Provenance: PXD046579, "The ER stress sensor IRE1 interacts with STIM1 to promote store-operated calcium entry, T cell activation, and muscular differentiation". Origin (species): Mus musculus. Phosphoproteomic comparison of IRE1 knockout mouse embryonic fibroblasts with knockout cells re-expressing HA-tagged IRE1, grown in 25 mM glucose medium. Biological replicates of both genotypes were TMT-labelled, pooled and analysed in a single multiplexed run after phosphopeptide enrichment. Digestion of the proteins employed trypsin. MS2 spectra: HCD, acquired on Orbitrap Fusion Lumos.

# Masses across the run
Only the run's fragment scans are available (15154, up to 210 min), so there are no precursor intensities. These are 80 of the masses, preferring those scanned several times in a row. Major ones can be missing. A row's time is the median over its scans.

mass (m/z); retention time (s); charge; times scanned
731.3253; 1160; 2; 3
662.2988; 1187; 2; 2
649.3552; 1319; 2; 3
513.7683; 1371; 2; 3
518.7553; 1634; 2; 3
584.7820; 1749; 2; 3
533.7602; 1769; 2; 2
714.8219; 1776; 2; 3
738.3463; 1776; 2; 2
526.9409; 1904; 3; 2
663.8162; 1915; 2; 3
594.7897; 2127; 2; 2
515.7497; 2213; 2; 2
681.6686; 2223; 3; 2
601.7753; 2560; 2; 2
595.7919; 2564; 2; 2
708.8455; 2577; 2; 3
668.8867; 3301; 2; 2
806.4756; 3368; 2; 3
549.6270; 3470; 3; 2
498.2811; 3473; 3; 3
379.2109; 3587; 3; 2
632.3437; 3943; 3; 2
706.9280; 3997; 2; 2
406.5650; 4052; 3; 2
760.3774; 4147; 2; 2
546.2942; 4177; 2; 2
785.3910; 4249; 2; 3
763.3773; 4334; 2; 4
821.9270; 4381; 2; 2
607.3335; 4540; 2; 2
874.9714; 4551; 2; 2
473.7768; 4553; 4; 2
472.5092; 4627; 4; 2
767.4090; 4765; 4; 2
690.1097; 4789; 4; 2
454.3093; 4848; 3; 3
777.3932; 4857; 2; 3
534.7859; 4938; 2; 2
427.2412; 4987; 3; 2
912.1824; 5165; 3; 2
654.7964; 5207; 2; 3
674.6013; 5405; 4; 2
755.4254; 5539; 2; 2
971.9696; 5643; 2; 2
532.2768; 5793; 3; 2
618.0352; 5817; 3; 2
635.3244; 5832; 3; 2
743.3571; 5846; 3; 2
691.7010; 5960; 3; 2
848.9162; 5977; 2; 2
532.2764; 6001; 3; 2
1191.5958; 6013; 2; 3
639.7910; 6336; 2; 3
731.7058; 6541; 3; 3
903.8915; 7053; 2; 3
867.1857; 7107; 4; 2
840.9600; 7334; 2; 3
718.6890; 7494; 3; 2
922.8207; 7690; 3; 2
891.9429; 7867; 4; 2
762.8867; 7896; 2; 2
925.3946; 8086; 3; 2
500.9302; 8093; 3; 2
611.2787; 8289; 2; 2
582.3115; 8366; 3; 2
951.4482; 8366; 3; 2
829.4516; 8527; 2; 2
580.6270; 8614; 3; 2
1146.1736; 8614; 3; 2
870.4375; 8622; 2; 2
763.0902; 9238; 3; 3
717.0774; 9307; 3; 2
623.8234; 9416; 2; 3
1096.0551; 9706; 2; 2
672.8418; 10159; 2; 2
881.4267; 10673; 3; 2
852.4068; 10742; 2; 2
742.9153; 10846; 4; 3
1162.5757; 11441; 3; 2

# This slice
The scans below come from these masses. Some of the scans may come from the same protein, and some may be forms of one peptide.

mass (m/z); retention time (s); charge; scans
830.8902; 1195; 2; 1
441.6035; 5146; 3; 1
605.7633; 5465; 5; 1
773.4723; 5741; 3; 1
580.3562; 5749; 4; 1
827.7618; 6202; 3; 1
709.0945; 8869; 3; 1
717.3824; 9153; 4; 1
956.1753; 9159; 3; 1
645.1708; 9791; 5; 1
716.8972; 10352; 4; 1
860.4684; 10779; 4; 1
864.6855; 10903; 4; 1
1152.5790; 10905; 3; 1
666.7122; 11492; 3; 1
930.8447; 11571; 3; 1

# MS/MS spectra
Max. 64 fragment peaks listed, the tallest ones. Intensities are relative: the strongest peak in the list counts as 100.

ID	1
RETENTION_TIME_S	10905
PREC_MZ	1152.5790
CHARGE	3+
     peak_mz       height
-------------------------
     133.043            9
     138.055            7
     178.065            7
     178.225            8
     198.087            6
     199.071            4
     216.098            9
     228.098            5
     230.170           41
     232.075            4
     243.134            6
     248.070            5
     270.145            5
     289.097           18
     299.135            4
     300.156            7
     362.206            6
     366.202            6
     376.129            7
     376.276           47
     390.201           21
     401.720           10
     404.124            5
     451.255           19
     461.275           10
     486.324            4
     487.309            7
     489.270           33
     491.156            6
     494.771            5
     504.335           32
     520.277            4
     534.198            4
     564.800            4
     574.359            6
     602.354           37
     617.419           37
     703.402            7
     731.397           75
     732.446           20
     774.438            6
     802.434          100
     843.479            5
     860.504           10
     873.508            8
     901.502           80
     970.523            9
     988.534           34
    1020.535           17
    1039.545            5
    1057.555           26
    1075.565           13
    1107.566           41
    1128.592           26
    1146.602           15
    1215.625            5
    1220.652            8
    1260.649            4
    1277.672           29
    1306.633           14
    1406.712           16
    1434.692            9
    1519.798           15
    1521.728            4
Likeliest peptide: [+229.1629]-C[+57.0215]VIEAVSSAC[+57.0215]QSQTSVLEGLSC[+57.0215]QDLQK[+229.1629]
Estimated probability: 99%
From: E3 ubiquitin-protein ligase RNF213 (Rnf213, E9Q555)
What each peak is: y1 = 376.276 | y2 = 504.335 | y3 = 617.419 | y4 = 732.446 | y5 = 860.504 | y6 = 1020.535 | y7 = 1107.566 | y8 = 1220.652 | y9 = 1277.672 | y10 = 1406.712 | y11 = 1519.798 | b1 = 390.201 | b2 = 489.270 | b3 = 602.354 | b4 = 731.397 | b5 = 802.434 | b6 = 901.502 | b7 = 988.534 | b8 = 1075.565 | b9 = 1146.602 | b10 = 1306.633 | b11 = 1434.692 | b12 = 1521.728 | y2-H2O = 486.324 | y2-NH3 = 487.309 | y5-NH3 = 843.479 | y9-NH3 = 1260.649 | b7-H2O = 970.523 | b8-H2O = 1057.555 | b9-H2O = 1128.592 | a1 = 362.206 | a2 = 461.275 | a3 = 574.359 | a4 = 703.402 | a5 = 774.438 | a6 = 873.508 | int. QS-H2O = 198.087 | int. QS = 216.098 | int. AC[+57.0215] = 232.075 | int. IE = 243.134 | int. SC[+57.0215] = 248.070 | int. C[+57.0215]Q = 289.097 | int. EAV = 300.156 | int. C[+57.0215]QS = 376.129 | int. C[+57.0215]QD = 404.124 | int. SC[+57.0215]QD = 491.156 | imm. C(cam) = 133.043 | whole tag = 230.170

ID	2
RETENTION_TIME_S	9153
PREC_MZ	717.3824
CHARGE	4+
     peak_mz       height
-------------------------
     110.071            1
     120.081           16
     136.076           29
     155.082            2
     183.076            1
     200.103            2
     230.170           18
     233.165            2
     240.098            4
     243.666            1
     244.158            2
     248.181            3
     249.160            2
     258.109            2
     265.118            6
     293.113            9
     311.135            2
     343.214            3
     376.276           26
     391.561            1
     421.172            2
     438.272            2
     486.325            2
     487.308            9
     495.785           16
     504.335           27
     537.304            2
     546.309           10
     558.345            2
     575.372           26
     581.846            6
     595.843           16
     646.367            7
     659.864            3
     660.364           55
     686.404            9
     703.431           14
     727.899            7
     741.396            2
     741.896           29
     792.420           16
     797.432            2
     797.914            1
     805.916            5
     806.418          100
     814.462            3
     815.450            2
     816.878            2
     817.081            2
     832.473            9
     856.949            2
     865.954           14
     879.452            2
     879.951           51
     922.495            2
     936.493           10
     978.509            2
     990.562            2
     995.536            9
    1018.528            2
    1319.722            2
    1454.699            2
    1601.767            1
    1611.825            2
Likeliest peptide: [+229.1629]-GGSSK[+229.1629]DTVEYEFIYEQAQK[+229.1629]
Estimated probability: 99%
From: E3 ubiquitin-protein ligase RNF213 (Rnf213, E9Q555)
What each peak is: y1 = 376.276 | y2 = 504.335 | y3 = 575.372 | y4 = 703.431 | y5 = 832.473 | y6 = 995.536 | b5 2+ = 438.272 | b6 = 990.562 | b6 2+ = 495.785 | b7 2+ = 546.309 | b8 2+ = 595.843 | b9 = 1319.722 | b9 2+ = 660.364 | b10 2+ = 741.896 | b11 = 1611.825 | b11 2+ = 806.418 | b12 2+ = 879.951 | b13 2+ = 936.493 | y2-H2O = 486.325 | y2-NH3 = 487.308 | y2-NH3 2+ = 244.158 | y3-NH3 = 558.345 | y4-NH3 = 686.404 | y5-H2O = 814.462 | y5-NH3 = 815.450 | y6-NH3 = 978.509 | y12-H2O 2+ = 879.452 | b7-H2O 2+ = 537.304 | int. QA = 200.103 | int. EQ-H2O = 240.098 | int. EQ = 258.109 | int. EY-CO = 265.118 | int. EY = 293.113 | int. YEQ = 421.172 | imm. F = 120.081 | imm. Y = 136.076 | whole tag = 230.170

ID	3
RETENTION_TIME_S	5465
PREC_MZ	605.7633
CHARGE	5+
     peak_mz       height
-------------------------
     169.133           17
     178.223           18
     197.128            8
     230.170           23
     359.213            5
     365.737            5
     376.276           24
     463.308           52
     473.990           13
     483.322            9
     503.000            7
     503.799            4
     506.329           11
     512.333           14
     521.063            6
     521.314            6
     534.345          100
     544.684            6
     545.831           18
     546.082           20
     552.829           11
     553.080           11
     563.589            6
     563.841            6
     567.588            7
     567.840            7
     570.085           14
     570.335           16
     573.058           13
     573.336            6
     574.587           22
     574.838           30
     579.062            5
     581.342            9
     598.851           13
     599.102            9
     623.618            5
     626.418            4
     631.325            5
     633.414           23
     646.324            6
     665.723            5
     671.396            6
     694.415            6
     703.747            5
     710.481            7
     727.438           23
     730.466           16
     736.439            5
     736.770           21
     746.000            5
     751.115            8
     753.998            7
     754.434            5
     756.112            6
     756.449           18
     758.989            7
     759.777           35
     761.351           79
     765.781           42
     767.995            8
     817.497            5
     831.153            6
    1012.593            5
Likeliest peptide: [+229.1629]-ETGEDVRK[+229.1629]PK[+229.1629]PSPVSPVASK[+229.1629]
Estimated probability: 99%
From: E3 ubiquitin-protein ligase RNF213 (Rnf213, E9Q555)
What each peak is: y1 = 376.276 | y2 = 463.308 | y3 = 534.345 | y4 = 633.414 | y5 = 730.466 | y5 2+ = 365.737 | y6 = 817.497 | b1 = 359.213 | b4 = 646.324 | b5 = 761.351 | b12 3+ = 671.396 | b13 3+ = 703.747 | b14 3+ = 736.770 | b15 3+ = 765.781 | b17 3+ = 831.153 | int. PV-CO = 169.133 | int. PV = 197.128 | whole tag = 230.170

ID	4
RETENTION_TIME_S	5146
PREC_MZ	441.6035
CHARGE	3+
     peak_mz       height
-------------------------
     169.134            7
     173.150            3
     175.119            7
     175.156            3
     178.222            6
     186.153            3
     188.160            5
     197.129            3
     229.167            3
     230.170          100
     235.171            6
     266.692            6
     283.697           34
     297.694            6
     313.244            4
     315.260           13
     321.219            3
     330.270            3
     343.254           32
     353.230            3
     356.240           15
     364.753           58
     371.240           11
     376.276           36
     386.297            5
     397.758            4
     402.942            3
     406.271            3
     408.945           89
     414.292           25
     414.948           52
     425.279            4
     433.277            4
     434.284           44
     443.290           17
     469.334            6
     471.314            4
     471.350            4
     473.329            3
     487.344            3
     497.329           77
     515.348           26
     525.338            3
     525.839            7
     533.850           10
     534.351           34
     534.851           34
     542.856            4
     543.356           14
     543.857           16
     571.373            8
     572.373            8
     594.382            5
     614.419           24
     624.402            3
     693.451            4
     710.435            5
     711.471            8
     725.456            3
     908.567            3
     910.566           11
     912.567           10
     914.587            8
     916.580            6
Likeliest peptide: [+229.1629]-LAT[+79.9663]PVRK[+229.1629]
Estimated probability: 99%
From: E3 ubiquitin-protein ligase RNF213 (Rnf213, E9Q555)
What each peak is: y1 = 376.276 | y2 2+ = 266.692 | y4 2+ = 364.753 | b1 = 343.254 | b2 = 414.292 | y2-NH3 = 515.348 | y3-NH3 = 614.419 | y4-NH3 = 711.471 | y4-NH3 2+ = 356.240 | y5-H3PO4 2+ = 406.271 | b3-H3PO4 = 497.329 | b4-H3PO4 = 594.382 | b5-H3PO4 = 693.451 | b6-H3PO4 2+ = 425.279 | a1 = 315.260 | a2 = 386.297 | parent-H3PO4 3+ = 408.945 | int. PV-CO = 169.134 | int. PV = 197.129 | int. PVR = 353.230 | whole tag = 230.170

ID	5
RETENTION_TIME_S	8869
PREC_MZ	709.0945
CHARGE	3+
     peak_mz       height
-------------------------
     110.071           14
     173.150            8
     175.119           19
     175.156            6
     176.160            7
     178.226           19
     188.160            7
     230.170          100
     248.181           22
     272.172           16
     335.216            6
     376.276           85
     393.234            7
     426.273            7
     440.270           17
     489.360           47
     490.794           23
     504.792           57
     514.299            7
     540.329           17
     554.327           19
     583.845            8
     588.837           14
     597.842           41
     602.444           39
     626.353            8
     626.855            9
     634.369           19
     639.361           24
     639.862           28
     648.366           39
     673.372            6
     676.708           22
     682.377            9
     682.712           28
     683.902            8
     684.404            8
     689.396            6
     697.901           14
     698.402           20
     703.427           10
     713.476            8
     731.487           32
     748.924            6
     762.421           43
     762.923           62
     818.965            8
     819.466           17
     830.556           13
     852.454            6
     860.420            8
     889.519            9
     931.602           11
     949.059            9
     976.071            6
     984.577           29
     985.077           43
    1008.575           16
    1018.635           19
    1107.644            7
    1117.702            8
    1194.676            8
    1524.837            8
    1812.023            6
Likeliest peptide: [+229.1629]-YK[+229.1629]EEVSTVELIK[+229.1629]
Estimated probability: 99%
From: E3 ubiquitin-protein ligase RNF213 (Rnf213, E9Q555)
What each peak is: y1 = 376.276 | y2 = 489.360 | y3 = 602.444 | y4 = 731.487 | y5 = 830.556 | y6 = 931.602 | y7 = 1018.635 | y8 = 1117.702 | b1 = 393.234 | b3 2+ = 440.270 | b4 = 1008.575 | b4 2+ = 504.792 | b5 = 1107.644 | b5 2+ = 554.327 | b6 = 1194.676 | b6 2+ = 597.842 | b7 2+ = 648.366 | b8 2+ = 697.901 | b9 2+ = 762.421 | b10 2+ = 818.965 | y4-H2O = 713.476 | b6-H2O 2+ = 588.837 | b7-H2O 2+ = 639.361 | whole tag = 230.170 | b7-H2O 2+ iso1 = 639.862 | b8 2+ iso1 = 698.402 | b9 2+ iso1 = 762.923

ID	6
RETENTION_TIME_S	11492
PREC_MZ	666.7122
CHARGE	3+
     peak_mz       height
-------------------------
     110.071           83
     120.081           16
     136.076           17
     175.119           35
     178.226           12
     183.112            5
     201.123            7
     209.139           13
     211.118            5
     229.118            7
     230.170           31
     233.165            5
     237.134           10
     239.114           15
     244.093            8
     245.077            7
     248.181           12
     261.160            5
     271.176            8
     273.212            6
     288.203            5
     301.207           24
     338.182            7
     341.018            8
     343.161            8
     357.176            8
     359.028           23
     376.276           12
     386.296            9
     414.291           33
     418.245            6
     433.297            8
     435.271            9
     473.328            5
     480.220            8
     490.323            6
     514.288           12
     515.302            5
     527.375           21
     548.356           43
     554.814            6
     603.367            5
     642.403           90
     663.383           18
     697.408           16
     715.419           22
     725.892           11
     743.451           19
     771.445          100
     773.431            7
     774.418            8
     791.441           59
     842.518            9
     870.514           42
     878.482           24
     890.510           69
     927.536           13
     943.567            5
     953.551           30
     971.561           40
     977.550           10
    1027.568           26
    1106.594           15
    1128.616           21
Likeliest peptide: [+229.1629]-AILDEVTHVQDLFLR
Estimated probability: 99%
From: E3 ubiquitin-protein ligase RNF213 (Rnf213, E9Q555)
What each peak is: y1 = 175.119 | y2 = 288.203 | y3 = 435.271 | y4 = 548.356 | y5 = 663.383 | y6 = 791.441 | y7 = 890.510 | y8 = 1027.568 | y8 2+ = 514.288 | y9 = 1128.616 | b1 = 301.207 | b2 = 414.291 | b3 = 527.375 | b4 = 642.403 | b5 = 771.445 | b6 = 870.514 | b7 = 971.561 | b8 2+ = 554.814 | b11 2+ = 725.892 | y2-NH3 = 271.176 | y3-NH3 = 418.245 | y6-H2O = 773.431 | y6-NH3 = 774.418 | b7-H2O = 953.551 | a1 = 273.212 | a2 = 386.296 | a5 = 743.451 | a6 = 842.518 | a7 = 943.567 | int. VT-H2O = 183.112 | int. VT = 201.123 | int. HV-CO = 209.139 | int. TH-CO = 211.118 | int. LD = 229.118 | int. LF-CO = 233.165 | int. HV = 237.134 | int. TH = 239.114 | int. QD = 244.093 | int. DE = 245.077 | int. LF = 261.160 | int. VTH = 338.182 | int. VQD = 343.161 | int. QDL = 357.176 | int. HVQD = 480.220 | imm. H = 110.071 | imm. F = 120.081 | whole tag = 230.170

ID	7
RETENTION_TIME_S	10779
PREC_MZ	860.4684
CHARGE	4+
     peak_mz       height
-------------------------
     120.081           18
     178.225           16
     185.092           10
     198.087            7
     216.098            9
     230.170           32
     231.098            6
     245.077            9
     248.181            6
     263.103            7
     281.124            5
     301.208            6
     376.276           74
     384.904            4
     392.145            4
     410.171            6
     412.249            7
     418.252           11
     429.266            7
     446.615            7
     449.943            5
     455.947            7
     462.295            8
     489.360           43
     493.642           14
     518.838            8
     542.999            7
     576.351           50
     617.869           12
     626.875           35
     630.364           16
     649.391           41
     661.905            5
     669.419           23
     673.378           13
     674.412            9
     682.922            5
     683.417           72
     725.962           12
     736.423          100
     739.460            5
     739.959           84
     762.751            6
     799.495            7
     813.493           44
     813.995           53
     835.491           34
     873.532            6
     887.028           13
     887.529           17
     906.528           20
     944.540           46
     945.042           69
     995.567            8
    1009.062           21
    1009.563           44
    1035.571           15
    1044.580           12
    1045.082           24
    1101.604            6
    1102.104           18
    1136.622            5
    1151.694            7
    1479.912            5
Likeliest peptide: [+229.1629]-AQHK[+229.1629]LDTILFFDEANTTEAVSC[+57.0215]IK[+229.1629]
Estimated probability: 99%
From: E3 ubiquitin-protein ligase RNF213 (Rnf213, E9Q555)
What each peak is: y1 = 376.276 | y2 = 489.360 | y3 = 649.391 | y4 = 736.423 | y5 = 835.491 | y5 2+ = 418.252 | y6 = 906.528 | y7 = 1035.571 | y8 = 1136.622 | b1 = 301.208 | b2 = 429.266 | b4 2+ = 462.295 | b5 2+ = 518.838 | b6 = 1151.694 | b6 2+ = 576.351 | b7 2+ = 626.875 | b8 2+ = 683.417 | b8 3+ = 455.947 | b9 2+ = 739.959 | b9 3+ = 493.642 | b10 2+ = 813.493 | b11 2+ = 887.028 | b12 2+ = 944.540 | b13 2+ = 1009.062 | b14 2+ = 1044.580 | b15 2+ = 1101.604 | b7-H2O 2+ = 617.869 | b8-H2O 2+ = 674.412 | int. NT-H2O = 198.087 | int. NT = 216.098 | int. TE = 231.098 | int. DE = 245.077 | int. FD = 263.103 | int. FDE = 392.145 | int. FFD = 410.171 | imm. F = 120.081 | whole tag = 230.170 | b10 2+ iso1 = 813.995 | b11 2+ iso1 = 887.529 | b12 2+ iso1 = 945.042 | b13 2+ iso1 = 1009.563 | b14 2+ iso1 = 1045.082

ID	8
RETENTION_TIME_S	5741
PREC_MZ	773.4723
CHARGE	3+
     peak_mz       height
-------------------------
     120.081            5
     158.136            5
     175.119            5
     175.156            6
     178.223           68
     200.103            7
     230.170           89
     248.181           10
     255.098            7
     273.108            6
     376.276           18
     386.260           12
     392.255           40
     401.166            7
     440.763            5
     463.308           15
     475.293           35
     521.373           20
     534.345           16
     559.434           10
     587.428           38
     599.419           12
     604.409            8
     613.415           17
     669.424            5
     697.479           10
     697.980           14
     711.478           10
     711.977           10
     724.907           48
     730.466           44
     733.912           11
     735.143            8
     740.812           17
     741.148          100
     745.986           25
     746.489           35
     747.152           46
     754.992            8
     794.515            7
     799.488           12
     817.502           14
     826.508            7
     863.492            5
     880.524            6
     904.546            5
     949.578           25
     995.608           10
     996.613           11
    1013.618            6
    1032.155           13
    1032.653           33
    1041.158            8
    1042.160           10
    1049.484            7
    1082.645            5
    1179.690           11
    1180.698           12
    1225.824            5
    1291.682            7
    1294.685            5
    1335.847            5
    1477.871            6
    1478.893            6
Relative to scan 3, the neutral mass is about 706.39 Da lighter. Shared peaks include scan 3's y1, y2, y3 and y5.
Likeliest peptide: [+229.1629]-K[+229.1629]PK[+229.1629]PSPVS[+79.9663]PVASK[+229.1629]
Estimated probability: 98%
From: E3 ubiquitin-protein ligase RNF213 (Rnf213, E9Q555)
What each peak is: y1 = 376.276 | y2 = 463.308 | y3 = 534.345 | y5 = 730.466 | b1 = 587.428 | b3 2+ = 521.373 | b5 = 1225.824 | b5 2+ = 613.415 | b7 2+ = 711.478 | y6-H3PO4 = 799.488 | y8-H3PO4 = 995.608 | y9-H3PO4 = 1082.645 | y10-H3PO4 = 1179.690 | y12-H3PO4 2+ = 817.502 | b5-H2O 2+ = 604.409 | b8-H3PO4 2+ = 745.986 | b9-H3PO4 2+ = 794.515 | a1 = 559.434 | parent-H3PO4 3+ = 740.812 | whole tag = 230.170 | b7 2+ iso1 = 711.977 | b8-H3PO4 2+ iso1 = 746.489 | y8-H3PO4 iso1 = 996.613 | y10-H3PO4 iso1 = 1180.698

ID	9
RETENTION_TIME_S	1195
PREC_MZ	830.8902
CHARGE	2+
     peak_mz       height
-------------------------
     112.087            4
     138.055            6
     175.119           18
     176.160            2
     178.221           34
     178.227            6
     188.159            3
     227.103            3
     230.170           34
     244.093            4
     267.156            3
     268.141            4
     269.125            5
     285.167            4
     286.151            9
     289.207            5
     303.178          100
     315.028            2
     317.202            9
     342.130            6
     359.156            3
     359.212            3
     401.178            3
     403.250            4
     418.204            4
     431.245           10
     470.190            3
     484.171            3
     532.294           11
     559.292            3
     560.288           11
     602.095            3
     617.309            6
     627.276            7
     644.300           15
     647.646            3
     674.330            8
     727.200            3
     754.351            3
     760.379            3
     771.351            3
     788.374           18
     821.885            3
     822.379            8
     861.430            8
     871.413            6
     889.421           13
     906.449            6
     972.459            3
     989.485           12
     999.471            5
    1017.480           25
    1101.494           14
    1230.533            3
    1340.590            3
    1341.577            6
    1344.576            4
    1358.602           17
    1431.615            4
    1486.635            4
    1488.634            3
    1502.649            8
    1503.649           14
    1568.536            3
Likeliest peptide: [+229.1629]-SNEGGNTQPEDQR
Estimated probability: 99%
From: E3 ubiquitin-protein ligase RNF213 (Rnf213, E9Q555)
What each peak is: y1 = 175.119 | y2 = 303.178 | y3 = 418.204 | y5 = 644.300 | y10 = 1101.494 | y11 = 1230.533 | y12 = 1344.576 | b1 = 317.202 | b2 = 431.245 | b3 = 560.288 | b4 = 617.309 | b5 = 674.330 | b6 = 788.374 | b7 = 889.421 | b8 = 1017.480 | b11 = 1358.602 | y2-H2O = 285.167 | y2-NH3 = 286.151 | y3-NH3 = 401.178 | y5-NH3 = 627.276 | y6-H2O = 754.351 | b6-NH3 = 771.351 | b7-H2O = 871.413 | b8-H2O = 999.471 | b11-H2O = 1340.590 | b11-NH3 = 1341.577 | a1 = 289.207 | a2 = 403.250 | a3 = 532.294 | a6 = 760.379 | a7 = 861.430 | a8 = 989.485 | parent-H2O 2+ = 821.885 | parent-NH3 2+ = 822.379 | int. PE = 227.103 | int. NE = 244.093 | int. PED = 342.130 | int. QPED = 470.190 | imm. R-NH3 = 112.087 | whole tag = 230.170

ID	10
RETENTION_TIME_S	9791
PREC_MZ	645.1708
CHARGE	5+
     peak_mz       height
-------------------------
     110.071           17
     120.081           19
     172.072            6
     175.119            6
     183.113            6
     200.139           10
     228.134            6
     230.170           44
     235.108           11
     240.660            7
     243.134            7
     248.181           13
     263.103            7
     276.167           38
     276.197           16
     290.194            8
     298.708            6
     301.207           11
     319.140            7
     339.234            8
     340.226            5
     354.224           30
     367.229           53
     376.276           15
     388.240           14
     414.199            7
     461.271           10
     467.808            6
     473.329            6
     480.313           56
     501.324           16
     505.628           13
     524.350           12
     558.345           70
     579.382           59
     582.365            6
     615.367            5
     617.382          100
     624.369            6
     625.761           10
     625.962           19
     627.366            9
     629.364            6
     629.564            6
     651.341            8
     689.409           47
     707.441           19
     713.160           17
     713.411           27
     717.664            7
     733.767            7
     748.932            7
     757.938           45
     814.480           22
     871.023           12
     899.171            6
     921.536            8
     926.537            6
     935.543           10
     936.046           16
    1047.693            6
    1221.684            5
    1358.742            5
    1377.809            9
Likeliest peptide: [+229.1629]-HLVQVDFGNIEIIHSQDLSNK[+229.1629]K[+229.1629]
Estimated probability: 99%
From: E3 ubiquitin-protein ligase RNF213 (Rnf213, E9Q555)
What each peak is: y1 = 376.276 | y4 2+ = 467.808 | y5 = 1047.693 | y5 2+ = 524.350 | y8 = 1377.809 | y8 2+ = 689.409 | y9 2+ = 757.938 | y9 3+ = 505.628 | y10 2+ = 814.480 | y11 2+ = 871.023 | y12 2+ = 935.543 | b1 = 367.229 | b2 = 480.313 | b2 2+ = 240.660 | b3 = 579.382 | b3 2+ = 290.194 | b4 = 707.441 | b4 2+ = 354.224 | b6 = 921.536 | b6 2+ = 461.271 | y9-H2O 2+ = 748.932 | y12-H2O 2+ = 926.537 | a1 = 339.234 | int. GN = 172.072 | int. VQ-CO = 200.139 | int. VQ = 228.134 | int. DF-CO = 235.108 | int. IE = 243.134 | int. DF = 263.103 | int. FGN = 319.140 | int. GNIE = 414.199 | imm. H = 110.071 | imm. F = 120.081 | whole tag = 230.170 | y12 2+ iso1 = 936.046

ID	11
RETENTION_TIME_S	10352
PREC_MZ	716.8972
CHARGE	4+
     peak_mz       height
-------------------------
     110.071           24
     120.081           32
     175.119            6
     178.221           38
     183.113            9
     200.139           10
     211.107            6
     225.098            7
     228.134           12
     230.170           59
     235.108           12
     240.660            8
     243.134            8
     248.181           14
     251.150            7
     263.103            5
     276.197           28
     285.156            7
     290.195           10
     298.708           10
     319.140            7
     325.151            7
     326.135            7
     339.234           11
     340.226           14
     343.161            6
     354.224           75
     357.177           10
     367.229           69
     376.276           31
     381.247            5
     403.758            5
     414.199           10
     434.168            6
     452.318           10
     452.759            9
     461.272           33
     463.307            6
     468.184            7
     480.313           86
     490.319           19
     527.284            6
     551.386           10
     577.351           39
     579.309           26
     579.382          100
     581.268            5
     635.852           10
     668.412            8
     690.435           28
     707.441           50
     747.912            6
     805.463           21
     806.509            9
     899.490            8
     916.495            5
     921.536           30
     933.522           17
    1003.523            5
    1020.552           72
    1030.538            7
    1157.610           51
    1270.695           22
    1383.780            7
Compared with scan 10, this peptide measures about 357.26 Da lighter. Recurring here: scan 10's b2 2+, b3, b3 2+, b4, b4 2+, b6, b6 2+ and y1. Shifted by that mass, divided by the ion's charge: that scan's y5 to 690.435 (y4 here), y8 to 1020.552 (y7 here), y9 2+ to 579.309 (y8 2+ here), y10 2+ to 635.852 (y9 2+ here).
Likeliest peptide: [+229.1629]-HLVQVDFGNIEIIHSQDLSNK[+229.1629]
Estimated probability: 99%
From: E3 ubiquitin-protein ligase RNF213 (Rnf213, E9Q555)
What each peak is: y1 = 376.276 | y2 = 490.319 | y3 = 577.351 | y4 = 690.435 | y5 = 805.463 | y6 = 933.522 | y7 = 1020.552 | y8 = 1157.610 | y8 2+ = 579.309 | y9 = 1270.695 | y9 2+ = 635.852 | y10 = 1383.780 | b1 = 367.229 | b2 = 480.313 | b2 2+ = 240.660 | b3 = 579.382 | b3 2+ = 290.195 | b4 = 707.441 | b4 2+ = 354.224 | b5 = 806.509 | b5 2+ = 403.758 | b6 = 921.536 | b6 2+ = 461.272 | y6-NH3 = 916.495 | y7-NH3 = 1003.523 | y11-H2O 2+ = 747.912 | b6-NH3 2+ = 452.759 | a1 = 339.234 | a2 = 452.318 | a3 = 551.386 | int. VQ-CO = 200.139 | int. HS = 225.098 | int. VQ = 228.134 | int. DF-CO = 235.108 | int. IE = 243.134 | int. IH = 251.150 | int. DF = 263.103 | int. GNI = 285.156 | int. FGN = 319.140 | int. QVD = 343.161 | int. NIE = 357.177 | int. GNIE = 414.199 | int. DFGN = 434.168 | int. HSQD = 468.184 | imm. H = 110.071 | imm. F = 120.081 | whole tag = 230.170

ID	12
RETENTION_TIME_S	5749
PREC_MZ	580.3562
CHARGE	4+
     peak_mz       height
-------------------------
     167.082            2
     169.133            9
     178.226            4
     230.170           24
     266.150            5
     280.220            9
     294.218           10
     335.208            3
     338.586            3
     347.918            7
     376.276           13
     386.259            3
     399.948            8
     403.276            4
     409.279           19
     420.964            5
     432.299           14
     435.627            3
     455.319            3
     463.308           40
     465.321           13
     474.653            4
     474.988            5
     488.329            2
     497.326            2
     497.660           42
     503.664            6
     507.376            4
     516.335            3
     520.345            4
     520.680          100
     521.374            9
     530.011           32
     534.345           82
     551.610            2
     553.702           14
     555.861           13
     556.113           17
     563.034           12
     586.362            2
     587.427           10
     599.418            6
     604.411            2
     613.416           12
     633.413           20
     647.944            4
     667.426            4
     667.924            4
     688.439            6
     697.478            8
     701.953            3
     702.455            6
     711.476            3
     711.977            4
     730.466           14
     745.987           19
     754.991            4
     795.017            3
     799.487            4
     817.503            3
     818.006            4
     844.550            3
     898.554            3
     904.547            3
Same neutral mass as scan 8, in a different charge state and at about the same time. Recurring here: scan 8's b1, b3 2+, b5 2+, b7 2+, y1, y2, y3 and y5.
Likeliest peptide: [+229.1629]-K[+229.1629]PK[+229.1629]PSPVS[+79.9663]PVASK[+229.1629]
Estimated probability: 95%
From: E3 ubiquitin-protein ligase RNF213 (Rnf213, E9Q555)
What each peak is: y1 = 376.276 | y2 = 463.308 | y3 = 534.345 | y4 = 633.413 | y5 = 730.466 | b1 = 587.427 | b1 2+ = 294.218 | b3 2+ = 521.374 | b3 3+ = 347.918 | b5 2+ = 613.416 | b5 3+ = 409.279 | b7 2+ = 711.476 | b7 3+ = 474.653 | y3-H2O = 516.335 | y6-H3PO4 = 799.487 | y7-H3PO4 = 898.554 | y12-H3PO4 2+ = 817.503 | b5-H2O 2+ = 604.411 | b8-H3PO4 2+ = 745.987 | parent-H3PO4 4+ = 555.861 | int. PK[+229.1629] = 455.319 | whole tag = 230.170 | b7 3+ iso1 = 474.988 | parent-H3PO4 4+ iso1 = 556.113 | b7 2+ iso1 = 711.977 | y12-H3PO4 2+ iso1 = 818.006

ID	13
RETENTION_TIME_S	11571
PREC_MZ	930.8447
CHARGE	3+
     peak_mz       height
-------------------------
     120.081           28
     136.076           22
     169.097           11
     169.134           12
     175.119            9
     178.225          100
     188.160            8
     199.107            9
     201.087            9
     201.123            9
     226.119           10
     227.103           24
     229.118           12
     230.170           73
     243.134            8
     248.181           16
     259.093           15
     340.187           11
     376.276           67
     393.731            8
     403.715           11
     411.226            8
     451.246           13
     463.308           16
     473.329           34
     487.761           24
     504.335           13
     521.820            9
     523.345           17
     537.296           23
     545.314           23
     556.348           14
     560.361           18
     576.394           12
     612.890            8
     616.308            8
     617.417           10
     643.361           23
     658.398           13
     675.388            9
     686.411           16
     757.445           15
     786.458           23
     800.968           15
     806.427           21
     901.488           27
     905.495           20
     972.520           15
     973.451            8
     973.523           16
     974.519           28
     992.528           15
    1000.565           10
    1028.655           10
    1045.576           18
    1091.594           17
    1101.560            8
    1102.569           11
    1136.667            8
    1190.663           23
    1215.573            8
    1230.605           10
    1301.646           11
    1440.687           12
Likeliest peptide: [+229.1629]-DLGQYVSVVVLDEVGLAEDSPK[+229.1629]
Estimated probability: 99%
From: E3 ubiquitin-protein ligase RNF213 (Rnf213, E9Q555)
What each peak is: y1 = 376.276 | y2 = 473.329 | y3 = 560.361 | y4 = 675.388 | y8 = 1045.576 | b4 = 643.361 | b5 = 806.427 | b6 = 905.495 | b7 = 992.528 | b8 = 1091.594 | b9 = 1190.663 | b7-H2O = 974.519 | imm. Y = 136.076 | whole tag = 230.170

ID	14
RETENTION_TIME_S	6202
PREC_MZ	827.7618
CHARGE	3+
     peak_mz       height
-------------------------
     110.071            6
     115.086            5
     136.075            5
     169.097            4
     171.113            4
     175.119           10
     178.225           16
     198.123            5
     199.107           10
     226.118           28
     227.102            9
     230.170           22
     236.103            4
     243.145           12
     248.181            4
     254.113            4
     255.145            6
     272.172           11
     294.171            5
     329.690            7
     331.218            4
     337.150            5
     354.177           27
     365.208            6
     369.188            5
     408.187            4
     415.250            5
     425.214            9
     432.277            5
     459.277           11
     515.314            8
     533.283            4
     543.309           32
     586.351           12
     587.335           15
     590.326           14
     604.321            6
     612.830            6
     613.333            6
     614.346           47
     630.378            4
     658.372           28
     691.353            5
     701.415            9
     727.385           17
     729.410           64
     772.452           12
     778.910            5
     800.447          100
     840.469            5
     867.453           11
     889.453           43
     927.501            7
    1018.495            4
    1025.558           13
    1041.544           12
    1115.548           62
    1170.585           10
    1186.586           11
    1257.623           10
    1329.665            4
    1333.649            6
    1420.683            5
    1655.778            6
Likeliest peptide: [+229.1629]-TQQAAAPQQAAAPEPTSAFNPR
Estimated probability: 99%
From: E3 ubiquitin-protein ligase RNF213 (Rnf213, E9Q555)
What each peak is: y1 = 175.119 | y2 = 272.172 | y4 = 533.283 | y5 = 604.321 | y6 = 691.353 | y8 = 889.453 | y9 = 1018.495 | y10 = 1115.548 | y11 = 1186.586 | y12 = 1257.623 | b1 = 331.218 | b2 = 459.277 | b3 = 587.335 | b4 = 658.372 | b5 = 729.410 | b6 = 800.447 | b8 = 1025.558 | y2-NH3 = 255.145 | y3-NH3 = 369.188 | a4 = 630.378 | a5 = 701.415 | a6 = 772.452 | int. AP = 169.097 | int. PT-CO = 171.113 | int. PQ-CO = 198.123 | int. PT = 199.107 | int. PQ = 226.118 | int. PE = 227.102 | int. PQQ = 354.177 | int. APQQ = 425.214 | whole tag = 230.170

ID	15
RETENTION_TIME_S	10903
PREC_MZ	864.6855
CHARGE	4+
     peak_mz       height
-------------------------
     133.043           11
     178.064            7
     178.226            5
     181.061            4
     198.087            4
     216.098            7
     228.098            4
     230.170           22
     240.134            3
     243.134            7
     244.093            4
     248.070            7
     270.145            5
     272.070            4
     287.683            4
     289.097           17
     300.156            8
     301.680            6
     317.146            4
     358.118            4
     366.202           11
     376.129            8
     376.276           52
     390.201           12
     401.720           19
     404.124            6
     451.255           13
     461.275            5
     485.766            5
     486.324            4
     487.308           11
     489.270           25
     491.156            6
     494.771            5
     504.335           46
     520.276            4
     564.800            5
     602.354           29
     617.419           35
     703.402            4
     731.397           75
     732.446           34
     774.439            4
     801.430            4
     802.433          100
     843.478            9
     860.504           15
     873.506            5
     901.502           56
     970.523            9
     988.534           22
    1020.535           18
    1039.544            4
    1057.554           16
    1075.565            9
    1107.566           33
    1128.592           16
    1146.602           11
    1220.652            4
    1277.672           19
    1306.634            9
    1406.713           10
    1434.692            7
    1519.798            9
Same neutral mass as scan 1, in a different charge state and at about the same time. Recurring here: scan 1's y4, y5, y6, y7, y8, y9, y10 and y11.
Likeliest peptide: [+229.1629]-C[+57.0215]VIEAVSSAC[+57.0215]QSQTSVLEGLSC[+57.0215]QDLQK[+229.1629]
Estimated probability: 99%
From: E3 ubiquitin-protein ligase RNF213 (Rnf213, E9Q555)
What each peak is: y1 = 376.276 | y2 = 504.335 | y3 = 617.419 | y4 = 732.446 | y5 = 860.504 | y6 = 1020.535 | y7 = 1107.566 | y8 = 1220.652 | y9 = 1277.672 | y10 = 1406.713 | y11 = 1519.798 | b1 = 390.201 | b2 = 489.270 | b3 = 602.354 | b4 = 731.397 | b5 = 802.433 | b6 = 901.502 | b7 = 988.534 | b8 = 1075.565 | b9 = 1146.602 | b10 = 1306.634 | b11 = 1434.692 | y2-H2O = 486.324 | y2-NH3 = 487.308 | y5-NH3 = 843.478 | y12-NH3 2+ = 801.430 | b7-H2O = 970.523 | b8-H2O = 1057.554 | b9-H2O = 1128.592 | a2 = 461.275 | a4 = 703.402 | a5 = 774.439 | a6 = 873.506 | int. QS-H2O = 198.087 | int. QS = 216.098 | int. IE = 243.134 | int. QD = 244.093 | int. SC[+57.0215] = 248.070 | int. C[+57.0215]Q = 289.097 | int. EAV = 300.156 | int. SQT = 317.146 | int. C[+57.0215]QS-H2O = 358.118 | int. C[+57.0215]QS = 376.129 | int. C[+57.0215]QD = 404.124 | int. SC[+57.0215]QD = 491.156 | imm. C(cam) = 133.043 | whole tag = 230.170

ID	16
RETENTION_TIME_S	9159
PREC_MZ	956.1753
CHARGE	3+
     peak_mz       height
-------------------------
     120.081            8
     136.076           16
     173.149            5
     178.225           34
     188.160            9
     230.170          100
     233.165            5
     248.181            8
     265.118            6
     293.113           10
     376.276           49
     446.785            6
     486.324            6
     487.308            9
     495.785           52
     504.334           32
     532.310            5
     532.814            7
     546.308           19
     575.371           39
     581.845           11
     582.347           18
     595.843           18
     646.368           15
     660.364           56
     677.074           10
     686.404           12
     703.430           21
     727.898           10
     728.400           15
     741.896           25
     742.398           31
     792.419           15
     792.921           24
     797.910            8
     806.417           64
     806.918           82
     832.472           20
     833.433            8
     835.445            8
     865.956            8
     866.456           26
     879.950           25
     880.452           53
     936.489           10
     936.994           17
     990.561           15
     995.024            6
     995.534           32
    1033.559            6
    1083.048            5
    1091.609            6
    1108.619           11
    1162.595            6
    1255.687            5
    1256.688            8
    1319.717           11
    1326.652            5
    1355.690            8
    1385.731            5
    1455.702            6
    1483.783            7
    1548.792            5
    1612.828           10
Same neutral mass as scan 2, in a different charge state and at about the same time. Recurring here: scan 2's b12 2+, b13 2+, y1, y2, y3, y4, y5 and y6.
Likeliest peptide: [+229.1629]-GGSSK[+229.1629]DTVEYEFIYEQAQK[+229.1629]
Estimated probability: 99%
From: E3 ubiquitin-protein ligase RNF213 (Rnf213, E9Q555)
What each peak is: y1 = 376.276 | y2 = 504.334 | y3 = 575.371 | y4 = 703.430 | y5 = 832.472 | y6 = 995.534 | y7 = 1108.619 | y8 = 1255.687 | b6 = 990.561 | b6 2+ = 495.785 | b7 = 1091.609 | b7 2+ = 546.308 | b8 2+ = 595.843 | b9 = 1319.717 | b9 2+ = 660.364 | b10 2+ = 741.896 | b11 2+ = 806.417 | b12 2+ = 879.950 | b13 2+ = 936.489 | y2-H2O = 486.324 | y2-NH3 = 487.308 | y4-NH3 = 686.404 | b11-NH3 2+ = 797.910 | int. EY-CO = 265.118 | int. EY = 293.113 | imm. F = 120.081 | imm. Y = 136.076 | whole tag = 230.170 | b10 2+ iso1 = 742.398 | b11 2+ iso1 = 806.918 | b13 2+ iso1 = 936.994

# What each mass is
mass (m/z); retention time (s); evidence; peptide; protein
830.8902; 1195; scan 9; [+229.1629]-SNEGGNTQPEDQR; Rnf213
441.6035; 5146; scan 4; [+229.1629]-LAT[+79.9663]PVRK[+229.1629]; Rnf213
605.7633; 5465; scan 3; [+229.1629]-ETGEDVRK[+229.1629]PK[+229.1629]PSPVSPVASK[+229.1629]; Rnf213
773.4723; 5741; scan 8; [+229.1629]-K[+229.1629]PK[+229.1629]PSPVS[+79.9663]PVASK[+229.1629]; Rnf213
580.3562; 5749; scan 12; [+229.1629]-K[+229.1629]PK[+229.1629]PSPVS[+79.9663]PVASK[+229.1629]; Rnf213
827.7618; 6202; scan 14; [+229.1629]-TQQAAAPQQAAAPEPTSAFNPR; Rnf213
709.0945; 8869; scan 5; [+229.1629]-YK[+229.1629]EEVSTVELIK[+229.1629]; Rnf213
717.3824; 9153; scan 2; [+229.1629]-GGSSK[+229.1629]DTVEYEFIYEQAQK[+229.1629]; Rnf213
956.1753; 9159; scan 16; [+229.1629]-GGSSK[+229.1629]DTVEYEFIYEQAQK[+229.1629]; Rnf213
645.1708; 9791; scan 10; [+229.1629]-HLVQVDFGNIEIIHSQDLSNK[+229.1629]K[+229.1629]; Rnf213
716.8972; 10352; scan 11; [+229.1629]-HLVQVDFGNIEIIHSQDLSNK[+229.1629]; Rnf213
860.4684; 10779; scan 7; [+229.1629]-AQHK[+229.1629]LDTILFFDEANTTEAVSC[+57.0215]IK[+229.1629]; Rnf213
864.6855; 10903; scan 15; [+229.1629]-C[+57.0215]VIEAVSSAC[+57.0215]QSQTSVLEGLSC[+57.0215]QDLQK[+229.1629]; Rnf213
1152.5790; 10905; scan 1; [+229.1629]-C[+57.0215]VIEAVSSAC[+57.0215]QSQTSVLEGLSC[+57.0215]QDLQK[+229.1629]; Rnf213
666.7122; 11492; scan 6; [+229.1629]-AILDEVTHVQDLFLR; Rnf213
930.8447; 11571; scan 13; [+229.1629]-DLGQYVSVVVLDEVGLAEDSPK[+229.1629]; Rnf213

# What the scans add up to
- Scans 1, 2, 3, 4, 5, 6, 7, 8, 9, 10, 11, 12, 13, 14, 15 and 16: 13 peptides of E3 ubiquitin-protein ligase RNF213 (Rnf213, E9Q555). These scans cover residues 260-279, 291-310, 324-345, 425-443, 971-997, 1146-1167, 2437-2460, 2681-2695, 2794-2815 and 2969-2980 of its 5148 residues.